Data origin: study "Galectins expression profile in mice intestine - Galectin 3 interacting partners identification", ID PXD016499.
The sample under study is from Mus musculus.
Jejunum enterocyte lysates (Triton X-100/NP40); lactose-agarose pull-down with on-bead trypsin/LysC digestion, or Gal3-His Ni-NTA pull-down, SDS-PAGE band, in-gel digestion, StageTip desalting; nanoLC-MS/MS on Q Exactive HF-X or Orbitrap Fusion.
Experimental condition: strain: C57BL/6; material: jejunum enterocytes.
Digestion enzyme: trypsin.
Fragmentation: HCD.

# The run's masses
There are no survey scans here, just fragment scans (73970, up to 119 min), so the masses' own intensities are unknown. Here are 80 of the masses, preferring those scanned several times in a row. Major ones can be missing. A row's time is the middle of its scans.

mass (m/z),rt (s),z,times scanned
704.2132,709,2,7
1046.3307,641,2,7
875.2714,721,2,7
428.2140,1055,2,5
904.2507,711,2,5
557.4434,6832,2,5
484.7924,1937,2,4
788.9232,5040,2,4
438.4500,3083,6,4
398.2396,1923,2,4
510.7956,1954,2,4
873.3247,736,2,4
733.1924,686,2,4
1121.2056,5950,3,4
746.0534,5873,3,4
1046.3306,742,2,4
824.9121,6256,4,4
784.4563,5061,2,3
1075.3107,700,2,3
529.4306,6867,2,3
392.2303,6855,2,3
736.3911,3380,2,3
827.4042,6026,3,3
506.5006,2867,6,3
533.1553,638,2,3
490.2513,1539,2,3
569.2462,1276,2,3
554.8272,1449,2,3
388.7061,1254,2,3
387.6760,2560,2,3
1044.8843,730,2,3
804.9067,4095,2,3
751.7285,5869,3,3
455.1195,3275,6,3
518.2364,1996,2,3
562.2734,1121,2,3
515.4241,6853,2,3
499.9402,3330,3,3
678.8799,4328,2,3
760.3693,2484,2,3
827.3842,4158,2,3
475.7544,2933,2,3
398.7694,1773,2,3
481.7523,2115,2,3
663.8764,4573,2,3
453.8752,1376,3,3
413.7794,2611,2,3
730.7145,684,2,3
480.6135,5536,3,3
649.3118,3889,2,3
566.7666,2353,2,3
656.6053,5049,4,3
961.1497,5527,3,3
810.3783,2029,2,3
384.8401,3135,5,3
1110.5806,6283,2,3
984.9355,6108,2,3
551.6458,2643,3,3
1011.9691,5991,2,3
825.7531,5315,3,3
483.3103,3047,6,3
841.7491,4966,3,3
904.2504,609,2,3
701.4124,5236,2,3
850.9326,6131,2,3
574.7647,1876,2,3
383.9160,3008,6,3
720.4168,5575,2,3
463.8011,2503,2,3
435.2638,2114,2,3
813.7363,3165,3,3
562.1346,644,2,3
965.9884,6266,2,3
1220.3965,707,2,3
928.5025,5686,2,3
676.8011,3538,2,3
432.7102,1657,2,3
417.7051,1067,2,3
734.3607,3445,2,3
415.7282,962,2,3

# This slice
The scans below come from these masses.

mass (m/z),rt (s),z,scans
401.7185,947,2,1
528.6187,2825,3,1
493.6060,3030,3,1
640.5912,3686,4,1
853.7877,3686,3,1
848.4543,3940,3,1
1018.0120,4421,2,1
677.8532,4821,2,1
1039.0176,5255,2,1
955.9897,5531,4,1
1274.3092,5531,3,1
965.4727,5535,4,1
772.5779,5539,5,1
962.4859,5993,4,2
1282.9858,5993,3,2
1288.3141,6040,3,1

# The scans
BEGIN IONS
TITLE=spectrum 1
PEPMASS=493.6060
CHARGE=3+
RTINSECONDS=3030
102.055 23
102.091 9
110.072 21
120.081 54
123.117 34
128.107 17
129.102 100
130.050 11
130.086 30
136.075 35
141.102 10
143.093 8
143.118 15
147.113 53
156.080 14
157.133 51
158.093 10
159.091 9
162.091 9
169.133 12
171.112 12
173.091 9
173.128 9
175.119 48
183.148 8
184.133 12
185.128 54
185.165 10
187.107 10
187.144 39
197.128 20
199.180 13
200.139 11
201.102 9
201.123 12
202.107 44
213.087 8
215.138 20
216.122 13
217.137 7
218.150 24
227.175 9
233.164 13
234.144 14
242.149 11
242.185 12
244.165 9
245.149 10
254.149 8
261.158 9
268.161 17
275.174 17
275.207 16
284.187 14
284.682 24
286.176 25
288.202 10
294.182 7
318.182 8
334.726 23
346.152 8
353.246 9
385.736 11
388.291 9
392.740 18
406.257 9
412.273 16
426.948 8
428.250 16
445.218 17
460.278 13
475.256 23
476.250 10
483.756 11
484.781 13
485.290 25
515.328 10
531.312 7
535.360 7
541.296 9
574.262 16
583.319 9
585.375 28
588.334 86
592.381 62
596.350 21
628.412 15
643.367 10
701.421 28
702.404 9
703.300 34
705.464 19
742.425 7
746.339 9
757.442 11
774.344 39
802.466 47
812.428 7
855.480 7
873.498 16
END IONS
Labelled peaks: [(129.10, "y1-H2O"), (592.38, "y5"), (120.08, "immonium F"), (147.11, "y1"), (774.34, "b7"), (703.30, "b6"), (130.09, "y1-NH3"), (102.06, "immonium E"), (705.46, "y6"), (445.22, "b4"), (275.21, "y2"), (574.26, "b5"), (388.29, "y3"), (346.15, "b3"), (535.36, "y4")]
Best hit: KGC[Carbamidomethyl]VEEALGFLKK
Conf.: 99%
Looks chimeric with: LATLGALEAK [z=2] - b2 185.13, y2 218.15, b3 286.18, y4 460.28, y5 531.31, y6 588.33, y7 701.42, y8 802.47, y9 873.50

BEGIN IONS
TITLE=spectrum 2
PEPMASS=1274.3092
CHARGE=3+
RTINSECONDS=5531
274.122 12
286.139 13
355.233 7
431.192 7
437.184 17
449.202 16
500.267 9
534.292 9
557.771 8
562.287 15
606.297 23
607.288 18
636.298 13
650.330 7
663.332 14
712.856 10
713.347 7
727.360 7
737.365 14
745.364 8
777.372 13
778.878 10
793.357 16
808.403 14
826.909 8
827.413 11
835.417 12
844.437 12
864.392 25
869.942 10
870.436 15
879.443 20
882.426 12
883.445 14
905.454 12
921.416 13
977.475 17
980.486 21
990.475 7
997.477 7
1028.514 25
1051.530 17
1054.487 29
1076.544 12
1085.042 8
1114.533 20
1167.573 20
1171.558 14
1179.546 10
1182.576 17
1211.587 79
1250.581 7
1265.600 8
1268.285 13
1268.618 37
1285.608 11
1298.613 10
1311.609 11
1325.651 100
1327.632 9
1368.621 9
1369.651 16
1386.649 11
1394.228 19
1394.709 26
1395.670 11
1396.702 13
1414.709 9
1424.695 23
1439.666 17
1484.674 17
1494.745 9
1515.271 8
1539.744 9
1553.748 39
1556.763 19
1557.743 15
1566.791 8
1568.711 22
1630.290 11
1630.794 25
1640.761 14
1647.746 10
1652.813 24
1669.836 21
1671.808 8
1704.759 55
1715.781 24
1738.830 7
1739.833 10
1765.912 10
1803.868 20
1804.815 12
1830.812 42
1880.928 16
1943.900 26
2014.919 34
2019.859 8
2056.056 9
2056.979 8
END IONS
Labelled peaks: [(1211.59, "y11"), (1553.75, "y14"), (1268.62, "p-NH3³⁺"), (1028.51, "b19²⁺"), (864.39, "y8"), (1652.81, "y15"), (606.30, "y11²⁺"), (1424.70, "y13"), (1669.84, "b15"), (1114.53, "y10"), (1394.23, "y26²⁺"), (1556.76, "b14"), (977.48, "y9"), (449.20, "b4"), (793.36, "y7"), (1880.93, "y17"), (870.44, "b16-NH3²⁺"), (562.29, "b5"), (883.45, "y16²⁺"), (663.33, "b6"), (1171.56, "b10"), (286.14, "b3"), (777.37, "y14²⁺"), (921.42, "b8"), (1268.29, "p-H2O³⁺"), (1076.54, "y20²⁺"), (905.45, "b17-H2O²⁺"), (835.42, "b15²⁺"), (1386.65, "b12"), (827.41, "y15²⁺ 13C"), (1285.61, "b11"), (712.86, "y13²⁺"), (1765.91, "y16"), (869.94, "b16-H2O²⁺"), (778.88, "b14²⁺"), (1739.83, "b16-NH3"), (534.29, "a5"), (1368.62, "b12-H2O"), (1539.74, "b14-NH3"), (557.77, "y10²⁺"), (826.91, "y15²⁺"), (1515.27, "y28²⁺"), (1085.04, "b20²⁺"), (431.19, "b4-H2O")]
Best hit: EGVYITEEIHNTGLLSALDLVEVNPHLATSEEEAK
Conf.: 99%
Looks chimeric with: ILQSSSEVGYDAMLGDFVNM[Oxidation]VEK [z=2] - b3 355.23, y5 636.30, b8 844.44, y9 1054.49, y10 1167.57, b11 1179.55, b12 1250.58, y11 1298.61, y12 1369.65, y13 1484.67, y15 1704.76

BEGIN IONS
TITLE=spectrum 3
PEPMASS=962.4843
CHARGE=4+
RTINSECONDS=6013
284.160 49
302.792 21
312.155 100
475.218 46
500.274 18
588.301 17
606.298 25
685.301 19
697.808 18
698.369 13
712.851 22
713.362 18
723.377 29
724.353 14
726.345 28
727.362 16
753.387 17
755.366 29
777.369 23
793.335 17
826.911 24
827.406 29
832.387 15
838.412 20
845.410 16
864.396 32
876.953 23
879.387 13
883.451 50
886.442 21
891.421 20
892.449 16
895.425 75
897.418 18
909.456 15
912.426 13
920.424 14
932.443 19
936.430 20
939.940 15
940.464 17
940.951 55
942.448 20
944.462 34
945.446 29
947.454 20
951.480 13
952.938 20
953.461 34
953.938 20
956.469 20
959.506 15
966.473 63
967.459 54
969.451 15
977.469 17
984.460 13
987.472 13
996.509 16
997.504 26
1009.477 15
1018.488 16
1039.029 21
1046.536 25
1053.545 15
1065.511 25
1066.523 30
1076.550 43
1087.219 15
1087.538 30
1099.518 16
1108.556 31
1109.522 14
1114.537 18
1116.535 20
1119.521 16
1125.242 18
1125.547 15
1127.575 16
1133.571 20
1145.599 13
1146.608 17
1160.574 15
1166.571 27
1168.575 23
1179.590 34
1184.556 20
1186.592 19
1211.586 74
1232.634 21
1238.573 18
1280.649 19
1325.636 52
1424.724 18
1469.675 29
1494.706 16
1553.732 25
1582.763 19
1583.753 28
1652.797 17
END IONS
Against scan 2, the neutral mass is about 26.00 Da heavier. Shared peaks include that scan's y13, y13²⁺, y14, y14²⁺, y15, y15²⁺, y16²⁺ and y20²⁺. Shifted by that mass: that scan's b5 to 588.30, b14 to 1582.76.
Labelled peaks: [(312.16, "b3"), (1211.59, "y11"), (940.95, "y17²⁺"), (1325.64, "y12"), (883.45, "y16²⁺"), (284.16, "a3"), (475.22, "b4"), (1076.55, "y20²⁺"), (1179.59, "b10-H2O"), (864.40, "y8"), (827.41, "y15²⁺ 13C"), (1469.68, "b13"), (726.35, "b13-H2O²⁺"), (997.50, "y18²⁺"), (606.30, "y11²⁺"), (1553.73, "y14"), (826.91, "y15²⁺"), (777.37, "y14²⁺"), (712.85, "y13²⁺"), (947.45, "b8"), (1582.76, "b14"), (932.44, "y17-NH3²⁺"), (1424.72, "y13"), (1114.54, "y10"), (588.30, "b5"), (1652.80, "y15"), (977.47, "y9"), (1053.55, "y29³⁺"), (1087.22, "y30³⁺")]
Best hit: [Delta:H(2)C(2)]-EGVYITEEIHNTGLLSALDLVEVNPHLATSEEEAK
Conf.: 90%

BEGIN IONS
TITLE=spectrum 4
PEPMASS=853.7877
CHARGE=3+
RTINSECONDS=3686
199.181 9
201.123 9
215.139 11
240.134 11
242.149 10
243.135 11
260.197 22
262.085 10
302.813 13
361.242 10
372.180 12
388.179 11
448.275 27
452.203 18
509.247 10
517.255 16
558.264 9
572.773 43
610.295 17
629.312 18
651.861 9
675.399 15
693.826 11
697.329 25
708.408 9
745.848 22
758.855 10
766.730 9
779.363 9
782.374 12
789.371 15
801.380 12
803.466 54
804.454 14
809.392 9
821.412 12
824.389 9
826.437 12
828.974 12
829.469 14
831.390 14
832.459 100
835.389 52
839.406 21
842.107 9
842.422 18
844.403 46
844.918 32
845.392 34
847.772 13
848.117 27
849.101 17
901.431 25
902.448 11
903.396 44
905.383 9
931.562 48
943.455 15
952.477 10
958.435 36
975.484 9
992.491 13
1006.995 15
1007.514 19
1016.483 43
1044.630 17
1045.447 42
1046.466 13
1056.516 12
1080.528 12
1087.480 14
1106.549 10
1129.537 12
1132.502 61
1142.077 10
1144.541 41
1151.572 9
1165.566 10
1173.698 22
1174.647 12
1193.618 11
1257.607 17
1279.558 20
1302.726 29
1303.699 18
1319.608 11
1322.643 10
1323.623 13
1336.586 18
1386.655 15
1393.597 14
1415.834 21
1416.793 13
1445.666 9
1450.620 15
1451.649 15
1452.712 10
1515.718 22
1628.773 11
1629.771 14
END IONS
Labelled peaks: [(803.47, "y7"), (931.56, "y8"), (903.40, "b7"), (1016.48, "b8"), (572.77, "b9²⁺"), (1144.54, "b9"), (1302.73, "y11"), (848.12, "p-NH3³⁺"), (448.28, "y4"), (260.20, "y2"), (1173.70, "y10"), (1515.72, "b12"), (1415.83, "y12"), (452.20, "b7²⁺"), (629.31, "b10²⁺"), (1257.61, "b10"), (1044.63, "y9"), (675.40, "y6"), (1007.00, "b16²⁺"), (1386.66, "b11"), (829.47, "y14²⁺ 13C"), (1629.77, "b13 13C"), (847.77, "p-H2O³⁺"), (828.97, "y14²⁺"), (1193.62, "b10-CH4SO"), (693.83, "b11²⁺"), (1628.77, "b13"), (262.09, "b2"), (361.24, "y3"), (1142.08, "b19-NH3²⁺"), (952.48, "b8-CH4SO"), (708.41, "y12²⁺"), (651.86, "y11²⁺")]
Best hit: NM[Oxidation]IREQDLQLEELKQQVSTLK
Conf.: 99%
Looks chimeric with: GSLGGGFSSGGFSGGSFSR [z=2] - y6 610.30, y7 697.33, y10 958.44, y12 1132.50, y14 1336.59

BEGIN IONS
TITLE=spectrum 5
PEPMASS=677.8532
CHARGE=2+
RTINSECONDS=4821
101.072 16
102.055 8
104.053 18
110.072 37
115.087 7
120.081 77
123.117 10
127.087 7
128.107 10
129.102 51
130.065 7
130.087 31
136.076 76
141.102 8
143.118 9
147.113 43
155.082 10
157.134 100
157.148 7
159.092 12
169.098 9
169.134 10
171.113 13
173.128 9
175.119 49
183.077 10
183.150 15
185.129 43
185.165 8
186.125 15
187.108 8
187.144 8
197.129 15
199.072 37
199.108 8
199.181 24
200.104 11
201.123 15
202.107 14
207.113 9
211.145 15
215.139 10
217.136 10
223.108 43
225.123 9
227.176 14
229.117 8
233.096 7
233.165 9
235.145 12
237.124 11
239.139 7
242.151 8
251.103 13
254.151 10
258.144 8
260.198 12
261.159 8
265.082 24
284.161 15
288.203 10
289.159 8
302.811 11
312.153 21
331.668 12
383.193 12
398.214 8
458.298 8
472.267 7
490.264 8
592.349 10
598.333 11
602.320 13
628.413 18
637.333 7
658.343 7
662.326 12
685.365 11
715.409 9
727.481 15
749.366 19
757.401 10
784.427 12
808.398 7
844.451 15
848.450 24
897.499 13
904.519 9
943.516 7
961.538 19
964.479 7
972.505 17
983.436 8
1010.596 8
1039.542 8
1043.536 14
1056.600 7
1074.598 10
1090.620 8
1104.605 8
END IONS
Labelled peaks: [(175.12, "y1"), (199.07, "b2"), (312.15, "b3"), (972.51, "y8"), (101.07, "immonium Q"), (844.45, "y7"), (284.16, "a3"), (1043.54, "y9"), (602.32, "y5"), (383.19, "b4"), (598.33, "y11-H2O²⁺"), (288.20, "y2"), (715.41, "y6"), (102.06, "immonium E")]
Best hit: [Delta:H(2)C(2)]-DGLAQELANEIR
Conf.: 35%
Not ruled out: something else (65%)

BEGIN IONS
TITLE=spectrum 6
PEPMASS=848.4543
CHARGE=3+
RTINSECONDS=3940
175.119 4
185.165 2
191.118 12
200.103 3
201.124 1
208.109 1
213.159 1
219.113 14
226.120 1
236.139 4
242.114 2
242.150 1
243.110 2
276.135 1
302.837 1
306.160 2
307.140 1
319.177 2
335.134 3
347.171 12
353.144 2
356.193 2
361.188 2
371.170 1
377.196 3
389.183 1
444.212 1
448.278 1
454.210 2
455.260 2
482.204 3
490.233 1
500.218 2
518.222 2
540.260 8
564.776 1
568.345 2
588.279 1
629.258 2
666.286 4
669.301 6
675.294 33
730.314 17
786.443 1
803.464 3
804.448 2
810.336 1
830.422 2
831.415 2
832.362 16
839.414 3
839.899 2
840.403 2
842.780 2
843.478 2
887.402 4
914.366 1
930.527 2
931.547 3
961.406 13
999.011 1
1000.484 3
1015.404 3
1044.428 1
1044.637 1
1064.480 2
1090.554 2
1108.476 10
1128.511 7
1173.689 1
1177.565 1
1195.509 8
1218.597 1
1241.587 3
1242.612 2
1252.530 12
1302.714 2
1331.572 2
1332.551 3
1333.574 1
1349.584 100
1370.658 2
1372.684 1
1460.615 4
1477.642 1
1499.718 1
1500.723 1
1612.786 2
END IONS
Against scan 4, the neutral mass is about 16.00 Da lighter. Recurring here: that scan's y4, y7, y8, y9, y10 and y11. Shifted by that mass, divided by the ion's charge: that scan's b7 to 887.40, b7²⁺ to 444.21, b8 to 1000.48, b9²⁺ to 564.78, b11 to 1370.66.
Labelled peaks: [(887.40, "b7"), (931.55, "y8"), (1000.48, "b8"), (803.46, "y7"), (1302.71, "y11"), (1370.66, "b11"), (842.78, "p-NH3³⁺"), (1612.79, "b13"), (564.78, "b9²⁺"), (448.28, "y4"), (999.01, "b16²⁺"), (1500.72, "b12 13C"), (1173.69, "y10"), (444.21, "b7²⁺"), (1044.64, "y9"), (786.44, "y7-NH3"), (1499.72, "b12")]
Best hit: NMIREQDLQLEELKQQVSTLK
Conf.: 90%
Looks chimeric with: FAQPGSFEYEYAMR [z=2] - y1 175.12, b2 219.11, y2 306.16, b3 347.17, y3 377.20, y4 540.26, b6 588.28, y5 669.30, y6 832.36, y7 961.41, y8 1108.48, y9 1195.51, y10 1252.53, y11 1349.58, y12 1477.64

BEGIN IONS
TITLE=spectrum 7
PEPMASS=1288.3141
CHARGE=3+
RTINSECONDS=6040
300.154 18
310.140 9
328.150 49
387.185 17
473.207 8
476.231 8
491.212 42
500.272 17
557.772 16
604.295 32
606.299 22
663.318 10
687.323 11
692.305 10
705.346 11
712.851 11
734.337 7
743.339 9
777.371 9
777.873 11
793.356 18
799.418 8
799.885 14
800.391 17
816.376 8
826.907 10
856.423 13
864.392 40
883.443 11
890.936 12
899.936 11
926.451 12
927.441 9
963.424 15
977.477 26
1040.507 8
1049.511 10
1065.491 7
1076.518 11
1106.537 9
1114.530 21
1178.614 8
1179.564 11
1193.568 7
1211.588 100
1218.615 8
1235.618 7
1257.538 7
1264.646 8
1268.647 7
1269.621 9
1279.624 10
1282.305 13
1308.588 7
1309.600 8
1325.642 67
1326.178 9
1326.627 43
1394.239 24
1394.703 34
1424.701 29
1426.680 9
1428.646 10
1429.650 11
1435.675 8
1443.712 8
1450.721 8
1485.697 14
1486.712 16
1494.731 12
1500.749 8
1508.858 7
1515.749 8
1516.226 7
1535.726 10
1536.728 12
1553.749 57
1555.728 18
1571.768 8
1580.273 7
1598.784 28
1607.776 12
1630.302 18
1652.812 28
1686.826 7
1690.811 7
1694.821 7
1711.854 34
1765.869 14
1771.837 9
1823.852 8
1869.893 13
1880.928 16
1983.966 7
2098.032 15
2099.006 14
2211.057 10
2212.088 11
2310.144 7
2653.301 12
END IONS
Relative to scan 2, the neutral mass is about 42.01 Da heavier. Recurring here: that scan's y13²⁺, y14, y14²⁺, y15, y15²⁺, y16²⁺, y17 and y26²⁺. Shifted by that mass: scan 2's b3 to 328.15, b4 to 491.21, b5 to 604.30, b6 to 705.35, b8 to 963.42.
Labelled peaks: [(1211.59, "y11"), (1325.64, "y12"), (1553.75, "y14"), (328.15, "b3"), (491.21, "b4"), (864.39, "y8"), (1711.85, "b15"), (604.30, "b5"), (1424.70, "y13"), (1652.81, "y15"), (1598.78, "b14"), (977.48, "y9"), (1394.24, "y26²⁺"), (606.30, "y11²⁺"), (1114.53, "y10"), (793.36, "y7"), (1630.30, "y30²⁺"), (300.15, "a3"), (800.39, "b14²⁺ 13C"), (387.19, "int. SALD"), (1486.71, "b13 13C"), (557.77, "y10²⁺"), (1880.93, "y17"), (963.42, "b8"), (2098.03, "b19"), (1485.70, "b13"), (799.89, "b14²⁺"), (1765.87, "y16"), (1282.31, "p-H2O³⁺"), (856.42, "b15²⁺"), (1869.89, "b17"), (926.45, "b17-H2O²⁺"), (1536.73, "y14-NH3"), (890.94, "b16-H2O²⁺"), (899.94, "b16²⁺"), (777.87, "y14²⁺ 13C"), (1076.52, "b9"), (1429.65, "b12 13C"), (883.44, "y16²⁺"), (705.35, "b6"), (712.85, "y13²⁺"), (687.32, "b6-H2O"), (826.91, "y15²⁺"), (1535.73, "y14-H2O"), (663.32, "y12²⁺"), (1428.65, "b12"), (692.31, "y6"), (1049.51, "b19²⁺"), (777.37, "y14²⁺"), (743.34, "b13²⁺"), (310.14, "b3-H2O"), (476.23, "y4"), (816.38, "b7-H2O"), (1309.60, "b11-H2O"), (1443.71, "b26²⁺"), (1040.51, "b19-H2O²⁺"), (473.21, "b4-H2O"), (1694.82, "b15-NH3"), (1308.59, "y12-NH3"), (734.34, "b13-H2O²⁺"), (1268.65, "y24²⁺"), (1193.57, "y11-H2O"), (2310.14, "b21")]
Best hit: [Acetyl]-EGVYITEEIHNTGLLSALDLVEVNPHLATSEEEAK
Conf.: 70%
Not ruled out: something else (30%)

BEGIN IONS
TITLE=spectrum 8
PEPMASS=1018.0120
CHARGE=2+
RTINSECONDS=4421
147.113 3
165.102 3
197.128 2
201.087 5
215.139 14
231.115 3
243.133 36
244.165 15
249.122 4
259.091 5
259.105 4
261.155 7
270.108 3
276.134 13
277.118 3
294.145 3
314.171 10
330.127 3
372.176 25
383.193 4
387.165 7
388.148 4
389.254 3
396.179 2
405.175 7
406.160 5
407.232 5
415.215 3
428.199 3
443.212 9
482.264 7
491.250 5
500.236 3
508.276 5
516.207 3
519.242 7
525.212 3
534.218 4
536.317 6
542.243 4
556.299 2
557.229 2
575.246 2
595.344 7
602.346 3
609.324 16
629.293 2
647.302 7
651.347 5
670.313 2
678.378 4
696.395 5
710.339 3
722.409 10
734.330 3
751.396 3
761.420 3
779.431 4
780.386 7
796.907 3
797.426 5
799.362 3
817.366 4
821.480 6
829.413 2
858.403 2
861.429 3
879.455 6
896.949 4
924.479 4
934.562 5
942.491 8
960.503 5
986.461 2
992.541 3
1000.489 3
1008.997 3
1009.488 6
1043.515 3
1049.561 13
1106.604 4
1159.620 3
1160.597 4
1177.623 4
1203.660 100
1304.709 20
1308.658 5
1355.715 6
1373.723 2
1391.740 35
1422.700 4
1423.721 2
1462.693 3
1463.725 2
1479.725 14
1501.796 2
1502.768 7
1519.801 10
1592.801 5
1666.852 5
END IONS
Labelled peaks: [(243.13, "b2"), (215.14, "a2"), (1479.73, "y13"), (1049.56, "y9"), (314.17, "b3"), (443.21, "b4"), (261.16, "y2"), (780.39, "y6"), (1009.49, "p-NH3²⁺"), (536.32, "y4"), (879.46, "y7"), (651.35, "y5"), (1308.66, "y11"), (1592.80, "y14"), (1177.62, "y10"), (1160.60, "y10-NH3"), (896.95, "y16²⁺"), (1422.70, "y12"), (796.91, "y14²⁺"), (389.25, "y3"), (1009.00, "p-H2O²⁺"), (1462.69, "y13-NH3"), (147.11, "y1"), (861.43, "y15²⁺"), (415.22, "a4"), (992.54, "y8"), (1159.62, "y10-H2O"), (710.34, "b7-NH3"), (330.13, "int. EAE"), (858.40, "b8"), (556.30, "b5"), (986.46, "b9")]
Best hit: LEAELGNMQGLVEDFKNK
Conf.: 99%

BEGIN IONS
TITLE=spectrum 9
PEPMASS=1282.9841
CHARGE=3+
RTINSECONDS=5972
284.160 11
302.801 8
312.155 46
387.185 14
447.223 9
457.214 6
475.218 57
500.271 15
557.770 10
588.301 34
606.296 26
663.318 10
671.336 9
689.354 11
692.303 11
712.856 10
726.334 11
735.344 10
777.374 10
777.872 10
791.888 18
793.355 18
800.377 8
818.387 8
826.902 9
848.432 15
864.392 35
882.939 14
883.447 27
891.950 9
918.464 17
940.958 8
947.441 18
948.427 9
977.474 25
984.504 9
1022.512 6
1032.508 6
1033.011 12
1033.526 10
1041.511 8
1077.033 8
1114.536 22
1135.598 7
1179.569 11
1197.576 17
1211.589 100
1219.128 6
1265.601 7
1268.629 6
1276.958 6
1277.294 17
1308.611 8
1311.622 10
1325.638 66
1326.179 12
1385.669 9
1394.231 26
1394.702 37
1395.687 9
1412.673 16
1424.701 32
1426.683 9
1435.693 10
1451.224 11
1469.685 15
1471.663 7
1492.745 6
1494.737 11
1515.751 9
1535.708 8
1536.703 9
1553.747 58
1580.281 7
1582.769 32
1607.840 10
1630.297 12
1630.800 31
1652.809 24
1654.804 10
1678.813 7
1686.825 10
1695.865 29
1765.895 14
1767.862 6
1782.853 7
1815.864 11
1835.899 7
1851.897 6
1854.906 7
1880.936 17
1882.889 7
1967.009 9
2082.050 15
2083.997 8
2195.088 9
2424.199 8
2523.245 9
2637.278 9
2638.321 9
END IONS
Same neutral mass as scan 3, in a different charge state. The peaks in common include that scan's y13, y13²⁺, y14, y14²⁺, y15, y15²⁺, y16²⁺ and y17²⁺.
Labelled peaks: [(1211.59, "y11"), (1325.64, "y12"), (1553.75, "y14"), (475.22, "b4"), (312.16, "b3"), (864.39, "y8"), (588.30, "b5"), (1424.70, "y13"), (1582.77, "b14"), (1630.80, "y30²⁺ 13C"), (1695.87, "b15"), (883.45, "y16²⁺"), (1394.23, "y26²⁺"), (606.30, "y11²⁺"), (977.47, "y9"), (1652.81, "y15"), (1114.54, "y10"), (793.36, "y7"), (947.44, "b8"), (791.89, "b14²⁺"), (1197.58, "b10"), (1277.29, "p-NH3³⁺"), (1880.94, "y17"), (918.46, "b17-H2O²⁺"), (1412.67, "b12"), (1469.69, "b13"), (848.43, "b15²⁺"), (2082.05, "b19"), (882.94, "b16-H2O²⁺"), (387.19, "int. SALD"), (1765.90, "y16"), (1033.01, "y19²⁺"), (1630.30, "y30²⁺"), (1179.57, "b10-H2O"), (692.30, "y6"), (284.16, "a3"), (726.33, "b13-H2O²⁺"), (689.35, "b6"), (735.34, "b13²⁺"), (1311.62, "b11"), (557.77, "y10²⁺"), (777.87, "y14²⁺ 13C"), (663.32, "y12²⁺"), (712.86, "y13²⁺"), (777.37, "y14²⁺"), (1967.01, "b18"), (891.95, "b16²⁺"), (826.90, "y15²⁺"), (671.34, "b6-H2O"), (447.22, "a4"), (1536.70, "y14-NH3"), (2195.09, "b20"), (818.39, "b7"), (800.38, "b7-H2O"), (940.96, "y17²⁺"), (1308.61, "y12-NH3"), (1535.71, "y14-H2O"), (1041.51, "b19²⁺"), (1835.90, "b17-H2O"), (1678.81, "b15-NH3"), (1032.51, "b19-H2O²⁺"), (457.21, "b4-H2O"), (1276.96, "p-H2O³⁺")]
Best hit: [Delta:H(2)C(2)]-EGVYITEEIHNTGLLSALDLVEVNPHLATSEEEAK
Conf.: 85%
Not ruled out: something else (15%)

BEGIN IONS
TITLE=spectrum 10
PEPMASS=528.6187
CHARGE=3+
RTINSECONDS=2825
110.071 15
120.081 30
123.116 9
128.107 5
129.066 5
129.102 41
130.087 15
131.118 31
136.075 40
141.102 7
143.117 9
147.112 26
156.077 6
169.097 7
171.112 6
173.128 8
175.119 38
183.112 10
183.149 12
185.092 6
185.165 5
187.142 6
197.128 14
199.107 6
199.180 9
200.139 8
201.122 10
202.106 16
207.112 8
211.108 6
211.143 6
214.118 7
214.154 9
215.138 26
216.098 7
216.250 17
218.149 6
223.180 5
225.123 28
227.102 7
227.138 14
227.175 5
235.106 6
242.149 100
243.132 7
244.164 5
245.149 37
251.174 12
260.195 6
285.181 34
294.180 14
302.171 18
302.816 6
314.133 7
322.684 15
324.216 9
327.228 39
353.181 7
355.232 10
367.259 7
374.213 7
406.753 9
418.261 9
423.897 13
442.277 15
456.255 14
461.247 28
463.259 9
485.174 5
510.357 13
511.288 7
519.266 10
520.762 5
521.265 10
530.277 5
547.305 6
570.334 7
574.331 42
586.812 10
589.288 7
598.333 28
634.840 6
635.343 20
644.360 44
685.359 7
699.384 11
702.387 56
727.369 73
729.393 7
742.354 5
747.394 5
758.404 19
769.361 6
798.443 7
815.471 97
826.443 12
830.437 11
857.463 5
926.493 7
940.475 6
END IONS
Labelled peaks: [(727.37, "b7"), (644.36, "y6"), (129.10, "y1-H2O"), (598.33, "b6"), (147.11, "y1"), (758.40, "y7"), (322.68, "y6²⁺"), (130.09, "y1-NH3"), (456.26, "b4"), (826.44, "b8"), (201.12, "y2-NH3"), (519.27, "b10²⁺"), (418.26, "y4"), (200.14, "y2-H2O"), (570.33, "a6"), (798.44, "a8"), (547.31, "y5"), (218.15, "y2"), (940.48, "b9"), (530.28, "y5-NH3"), (857.46, "y8"), (520.76, "y10-NH3²⁺")]
Best hit: RGLEAAEVNPESLAK
Conf.: 99%
Looks chimeric with: LQIQLSAQR [z=2] - y1 175.12, b2 242.15, b3 355.23, y3 374.21, y4 461.25, y5 574.33, y6 702.39, y7 815.47

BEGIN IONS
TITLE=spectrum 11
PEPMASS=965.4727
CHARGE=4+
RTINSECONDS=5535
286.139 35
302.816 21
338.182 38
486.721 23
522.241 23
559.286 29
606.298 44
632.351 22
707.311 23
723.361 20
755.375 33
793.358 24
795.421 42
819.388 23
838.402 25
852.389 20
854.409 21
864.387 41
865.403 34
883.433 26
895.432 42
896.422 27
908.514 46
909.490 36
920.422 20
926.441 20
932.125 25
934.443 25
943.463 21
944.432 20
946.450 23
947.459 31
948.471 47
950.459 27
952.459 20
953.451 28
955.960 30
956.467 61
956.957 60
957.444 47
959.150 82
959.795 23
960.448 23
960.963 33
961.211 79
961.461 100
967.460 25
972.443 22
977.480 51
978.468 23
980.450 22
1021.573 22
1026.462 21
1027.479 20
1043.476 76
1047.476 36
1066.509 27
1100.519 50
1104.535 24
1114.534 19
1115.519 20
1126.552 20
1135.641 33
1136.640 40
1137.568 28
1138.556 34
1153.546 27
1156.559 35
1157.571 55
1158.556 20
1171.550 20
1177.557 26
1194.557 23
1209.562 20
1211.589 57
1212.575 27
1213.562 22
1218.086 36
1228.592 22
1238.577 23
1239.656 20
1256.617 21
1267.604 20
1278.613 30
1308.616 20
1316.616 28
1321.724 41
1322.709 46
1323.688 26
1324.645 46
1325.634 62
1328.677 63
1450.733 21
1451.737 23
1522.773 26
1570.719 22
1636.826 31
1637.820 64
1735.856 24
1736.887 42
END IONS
Labelled peaks: [(961.46, "b26³⁺"), (961.21, "p-NH3⁴⁺"), (1325.63, "y12"), (1211.59, "y11"), (977.48, "y9"), (1324.65, "b24²⁺"), (606.30, "y11²⁺"), (864.39, "y8"), (1047.48, "b19²⁺"), (1218.09, "b22²⁺"), (286.14, "b3"), (960.96, "p-H2O⁴⁺"), (1137.57, "y31³⁺"), (793.36, "y7"), (1194.56, "y11-NH3"), (960.45, "y9-NH3"), (1450.73, "y27²⁺"), (854.41, "b15²⁺"), (1209.56, "b22-NH3²⁺"), (1171.55, "b32³⁺"), (1267.60, "b23²⁺"), (1308.62, "y12-NH3"), (1114.53, "y10")]
Best hit: EGVYITEEIHNTGLLSALDLVEVNPHLATSEEEAK with a potassium ion in place of a proton (+37.956 Da); the site is not settled
Conf.: 40%
Not ruled out: something else (60%)

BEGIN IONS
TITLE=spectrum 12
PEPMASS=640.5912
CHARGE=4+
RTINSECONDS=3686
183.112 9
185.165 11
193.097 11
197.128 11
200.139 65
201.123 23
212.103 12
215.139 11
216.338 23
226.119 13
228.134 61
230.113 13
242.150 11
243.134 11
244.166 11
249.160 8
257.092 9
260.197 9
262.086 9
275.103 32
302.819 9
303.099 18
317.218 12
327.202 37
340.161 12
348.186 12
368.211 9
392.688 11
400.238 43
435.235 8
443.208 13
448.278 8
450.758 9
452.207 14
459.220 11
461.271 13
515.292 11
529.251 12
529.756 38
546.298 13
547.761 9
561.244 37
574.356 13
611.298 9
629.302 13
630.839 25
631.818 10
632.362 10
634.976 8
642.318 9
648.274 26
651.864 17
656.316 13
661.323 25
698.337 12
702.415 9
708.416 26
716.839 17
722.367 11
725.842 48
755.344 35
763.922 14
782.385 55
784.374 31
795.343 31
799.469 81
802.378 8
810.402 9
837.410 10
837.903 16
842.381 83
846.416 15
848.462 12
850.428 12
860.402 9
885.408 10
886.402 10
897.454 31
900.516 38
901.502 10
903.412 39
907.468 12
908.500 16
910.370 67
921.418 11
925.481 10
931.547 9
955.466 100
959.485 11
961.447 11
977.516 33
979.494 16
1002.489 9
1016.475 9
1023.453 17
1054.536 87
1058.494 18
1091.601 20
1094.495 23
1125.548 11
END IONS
The same neutral mass as scan 4, in a different charge state and at about the same time. Shared peaks include that scan's b7, b7²⁺, b8, y2, y4, y8, y11²⁺ and y12²⁺.
Labelled peaks: [(903.41, "b7"), (708.42, "y12²⁺"), (651.86, "y11²⁺"), (452.21, "b7²⁺"), (763.92, "y13-NH3²⁺"), (515.29, "y13³⁺"), (260.20, "y2"), (931.55, "y8"), (1016.48, "b8"), (262.09, "b2"), (448.28, "y4")]
Best hit: NM[Oxidation]IREQDLQLEELKQQVSTLK
Conf.: 90%
Looks chimeric with: LSGSNPYTTVTPQIINSK [z=3] - b2 201.12, y3 348.19, b5 459.22, y4 461.27, y5 574.36, y6 702.42, y7 799.47, y8 900.52

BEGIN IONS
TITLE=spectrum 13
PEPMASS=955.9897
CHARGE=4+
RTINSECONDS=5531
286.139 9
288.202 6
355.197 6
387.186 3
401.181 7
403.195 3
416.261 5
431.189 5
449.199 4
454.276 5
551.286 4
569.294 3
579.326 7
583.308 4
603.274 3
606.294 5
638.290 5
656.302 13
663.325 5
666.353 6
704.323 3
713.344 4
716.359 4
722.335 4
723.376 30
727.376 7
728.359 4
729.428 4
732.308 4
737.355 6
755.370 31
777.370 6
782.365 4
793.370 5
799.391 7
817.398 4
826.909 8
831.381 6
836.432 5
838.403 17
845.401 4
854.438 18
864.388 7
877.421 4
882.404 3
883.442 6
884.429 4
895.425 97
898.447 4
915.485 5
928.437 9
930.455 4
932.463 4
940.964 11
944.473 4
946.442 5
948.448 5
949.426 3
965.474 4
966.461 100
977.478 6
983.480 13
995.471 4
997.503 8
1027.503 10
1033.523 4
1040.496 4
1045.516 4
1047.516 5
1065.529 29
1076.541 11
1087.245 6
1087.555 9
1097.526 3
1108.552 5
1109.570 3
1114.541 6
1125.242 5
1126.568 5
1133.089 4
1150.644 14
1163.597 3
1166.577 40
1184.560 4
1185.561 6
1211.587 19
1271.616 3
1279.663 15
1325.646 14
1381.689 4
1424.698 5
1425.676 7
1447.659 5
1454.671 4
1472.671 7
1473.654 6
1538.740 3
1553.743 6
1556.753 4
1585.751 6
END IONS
The same neutral mass as scan 2, in a different charge state and at about the same time. The peaks in common include that scan's y11, y11²⁺, y13, y14, y14²⁺, y15²⁺, y16²⁺ and y20²⁺.
Labelled peaks: [(1211.59, "y11"), (1325.65, "y12"), (940.96, "y17²⁺"), (1076.54, "y20²⁺"), (286.14, "b3"), (826.91, "y15²⁺"), (997.50, "y18²⁺"), (864.39, "y8"), (1425.68, "b13-H2O"), (777.37, "y14²⁺"), (883.44, "y16²⁺"), (1553.74, "y14"), (1114.54, "y10"), (977.48, "y9"), (793.37, "y7"), (606.29, "y11²⁺"), (663.33, "b6"), (1424.70, "y13"), (431.19, "b4-H2O"), (449.20, "b4"), (1556.75, "b14"), (713.34, "b13-H2O²⁺"), (932.46, "y17-NH3²⁺"), (722.34, "b13²⁺"), (1133.09, "y21²⁺"), (1097.53, "y10-NH3"), (1538.74, "b14-H2O")]
Best hit: EGVYITEEIHNTGLLSALDLVEVNPHLATSEEEAK
Conf.: 90%

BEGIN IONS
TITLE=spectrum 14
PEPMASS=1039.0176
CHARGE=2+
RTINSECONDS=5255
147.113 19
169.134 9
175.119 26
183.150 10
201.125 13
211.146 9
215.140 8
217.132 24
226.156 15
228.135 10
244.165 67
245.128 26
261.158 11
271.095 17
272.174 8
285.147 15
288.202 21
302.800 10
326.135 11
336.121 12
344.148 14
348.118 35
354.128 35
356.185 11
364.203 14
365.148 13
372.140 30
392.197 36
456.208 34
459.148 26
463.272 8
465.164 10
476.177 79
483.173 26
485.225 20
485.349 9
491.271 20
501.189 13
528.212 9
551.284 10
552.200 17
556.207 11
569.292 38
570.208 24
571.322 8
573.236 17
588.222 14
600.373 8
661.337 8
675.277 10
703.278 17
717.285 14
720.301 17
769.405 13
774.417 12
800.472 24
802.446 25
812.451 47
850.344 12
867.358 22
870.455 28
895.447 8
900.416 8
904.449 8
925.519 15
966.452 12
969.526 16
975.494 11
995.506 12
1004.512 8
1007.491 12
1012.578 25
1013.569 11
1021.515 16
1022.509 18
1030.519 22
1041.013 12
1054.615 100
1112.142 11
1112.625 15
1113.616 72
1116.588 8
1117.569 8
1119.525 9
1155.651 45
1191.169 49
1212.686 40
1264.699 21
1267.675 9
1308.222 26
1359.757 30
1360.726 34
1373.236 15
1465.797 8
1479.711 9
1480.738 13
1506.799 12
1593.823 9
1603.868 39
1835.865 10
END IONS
Labelled peaks: [(1030.52, "p-NH3²⁺"), (485.23, "b4"), (147.11, "y1"), (285.15, "b2"), (356.19, "b3"), (261.16, "y2"), (1479.71, "y13"), (900.42, "b8")]
Best hit: [Acetyl]-LEAELGNMQGLVEDFKNK
Conf.: 30%
Not ruled out: something else (70%)

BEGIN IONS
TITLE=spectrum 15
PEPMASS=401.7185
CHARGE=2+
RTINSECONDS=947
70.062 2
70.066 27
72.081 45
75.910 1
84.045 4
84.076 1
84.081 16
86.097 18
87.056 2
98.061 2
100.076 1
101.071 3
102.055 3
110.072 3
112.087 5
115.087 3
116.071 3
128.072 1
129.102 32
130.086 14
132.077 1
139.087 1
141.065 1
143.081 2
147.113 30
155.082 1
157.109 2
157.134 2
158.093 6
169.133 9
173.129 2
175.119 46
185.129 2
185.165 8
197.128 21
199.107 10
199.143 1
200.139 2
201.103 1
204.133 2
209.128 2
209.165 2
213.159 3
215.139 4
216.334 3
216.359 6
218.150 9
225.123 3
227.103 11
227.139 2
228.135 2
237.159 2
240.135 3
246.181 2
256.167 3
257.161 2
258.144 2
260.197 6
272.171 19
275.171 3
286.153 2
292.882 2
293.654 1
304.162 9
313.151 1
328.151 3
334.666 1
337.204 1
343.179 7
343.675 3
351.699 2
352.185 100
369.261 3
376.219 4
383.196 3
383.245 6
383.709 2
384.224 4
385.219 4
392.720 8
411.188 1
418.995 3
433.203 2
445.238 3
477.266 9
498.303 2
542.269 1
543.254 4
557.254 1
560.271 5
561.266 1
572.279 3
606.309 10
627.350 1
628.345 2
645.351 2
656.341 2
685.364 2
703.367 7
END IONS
Labelled peaks: [(352.19, "y6²⁺"), (72.08, "immonium V"), (129.10, "y1-H2O"), (147.11, "y1"), (70.07, "immonium P"), (197.13, "b2"), (84.08, "immonium K-NH3"), (130.09, "y1-NH3"), (227.10, "int. PE"), (199.11, "int. PE-CO"), (606.31, "y5"), (169.13, "a2"), (477.27, "y4"), (343.18, "y6-H2O²⁺"), (703.37, "y6"), (376.22, "y3"), (84.05, "immonium E-H2O"), (102.06, "immonium E"), (328.15, "int. PET"), (343.68, "y6-NH3²⁺"), (101.07, "immonium Q"), (275.17, "y2"), (258.14, "y2-NH3"), (257.16, "y2-H2O"), (557.25, "int. PETTQ")]
Best hit: VPETTQK
Conf.: 99%

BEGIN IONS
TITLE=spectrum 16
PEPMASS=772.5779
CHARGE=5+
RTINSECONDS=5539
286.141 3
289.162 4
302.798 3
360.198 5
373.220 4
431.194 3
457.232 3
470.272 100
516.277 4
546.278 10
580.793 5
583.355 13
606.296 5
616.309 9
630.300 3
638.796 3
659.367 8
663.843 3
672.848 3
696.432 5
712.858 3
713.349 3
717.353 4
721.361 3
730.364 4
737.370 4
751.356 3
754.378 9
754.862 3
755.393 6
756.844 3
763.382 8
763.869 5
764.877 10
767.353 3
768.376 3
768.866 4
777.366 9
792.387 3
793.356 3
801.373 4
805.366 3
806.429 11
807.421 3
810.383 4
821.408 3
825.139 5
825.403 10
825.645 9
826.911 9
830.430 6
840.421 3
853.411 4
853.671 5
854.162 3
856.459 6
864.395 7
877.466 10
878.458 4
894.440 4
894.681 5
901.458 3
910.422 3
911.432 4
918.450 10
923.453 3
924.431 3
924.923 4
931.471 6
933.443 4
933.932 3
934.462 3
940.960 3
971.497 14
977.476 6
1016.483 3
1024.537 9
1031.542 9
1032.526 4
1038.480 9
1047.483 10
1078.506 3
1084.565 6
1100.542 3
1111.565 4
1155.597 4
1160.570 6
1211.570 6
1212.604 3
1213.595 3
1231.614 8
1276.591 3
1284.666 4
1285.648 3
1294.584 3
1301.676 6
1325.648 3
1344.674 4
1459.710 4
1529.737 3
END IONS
Labelled peaks: -
Best hit: no reliable match

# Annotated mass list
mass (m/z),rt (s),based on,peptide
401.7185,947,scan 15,VPETTQK
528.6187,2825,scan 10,RGLEAAEVNPESLAK
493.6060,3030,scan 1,KGC[Carbamidomethyl]VEEALGFLKK
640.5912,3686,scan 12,NM[Oxidation]IREQDLQLEELKQQVSTLK
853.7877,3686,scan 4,NM[Oxidation]IREQDLQLEELKQQVSTLK
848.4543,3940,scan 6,NMIREQDLQLEELKQQVSTLK
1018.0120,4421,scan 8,LEAELGNMQGLVEDFKNK
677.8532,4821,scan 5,[Delta:H(2)C(2)]-DGLAQELANEIR (only a guess)
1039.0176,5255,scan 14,[Acetyl]-LEAELGNMQGLVEDFKNK (only a guess)
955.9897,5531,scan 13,EGVYITEEIHNTGLLSALDLVEVNPHLATSEEEAK
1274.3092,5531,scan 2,EGVYITEEIHNTGLLSALDLVEVNPHLATSEEEAK
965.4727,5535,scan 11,"EGVYITEEIHNTGLLSALDLVEVNPHLATSEEEAK, carrying a potassium ion in place of a proton (+37.956 Da) at an undetermined site (only a guess)"
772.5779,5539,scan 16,unknown
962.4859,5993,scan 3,[Delta:H(2)C(2)]-EGVYITEEIHNTGLLSALDLVEVNPHLATSEEEAK
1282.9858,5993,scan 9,[Delta:H(2)C(2)]-EGVYITEEIHNTGLLSALDLVEVNPHLATSEEEAK
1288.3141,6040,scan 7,[Acetyl]-EGVYITEEIHNTGLLSALDLVEVNPHLATSEEEAK (uncertain)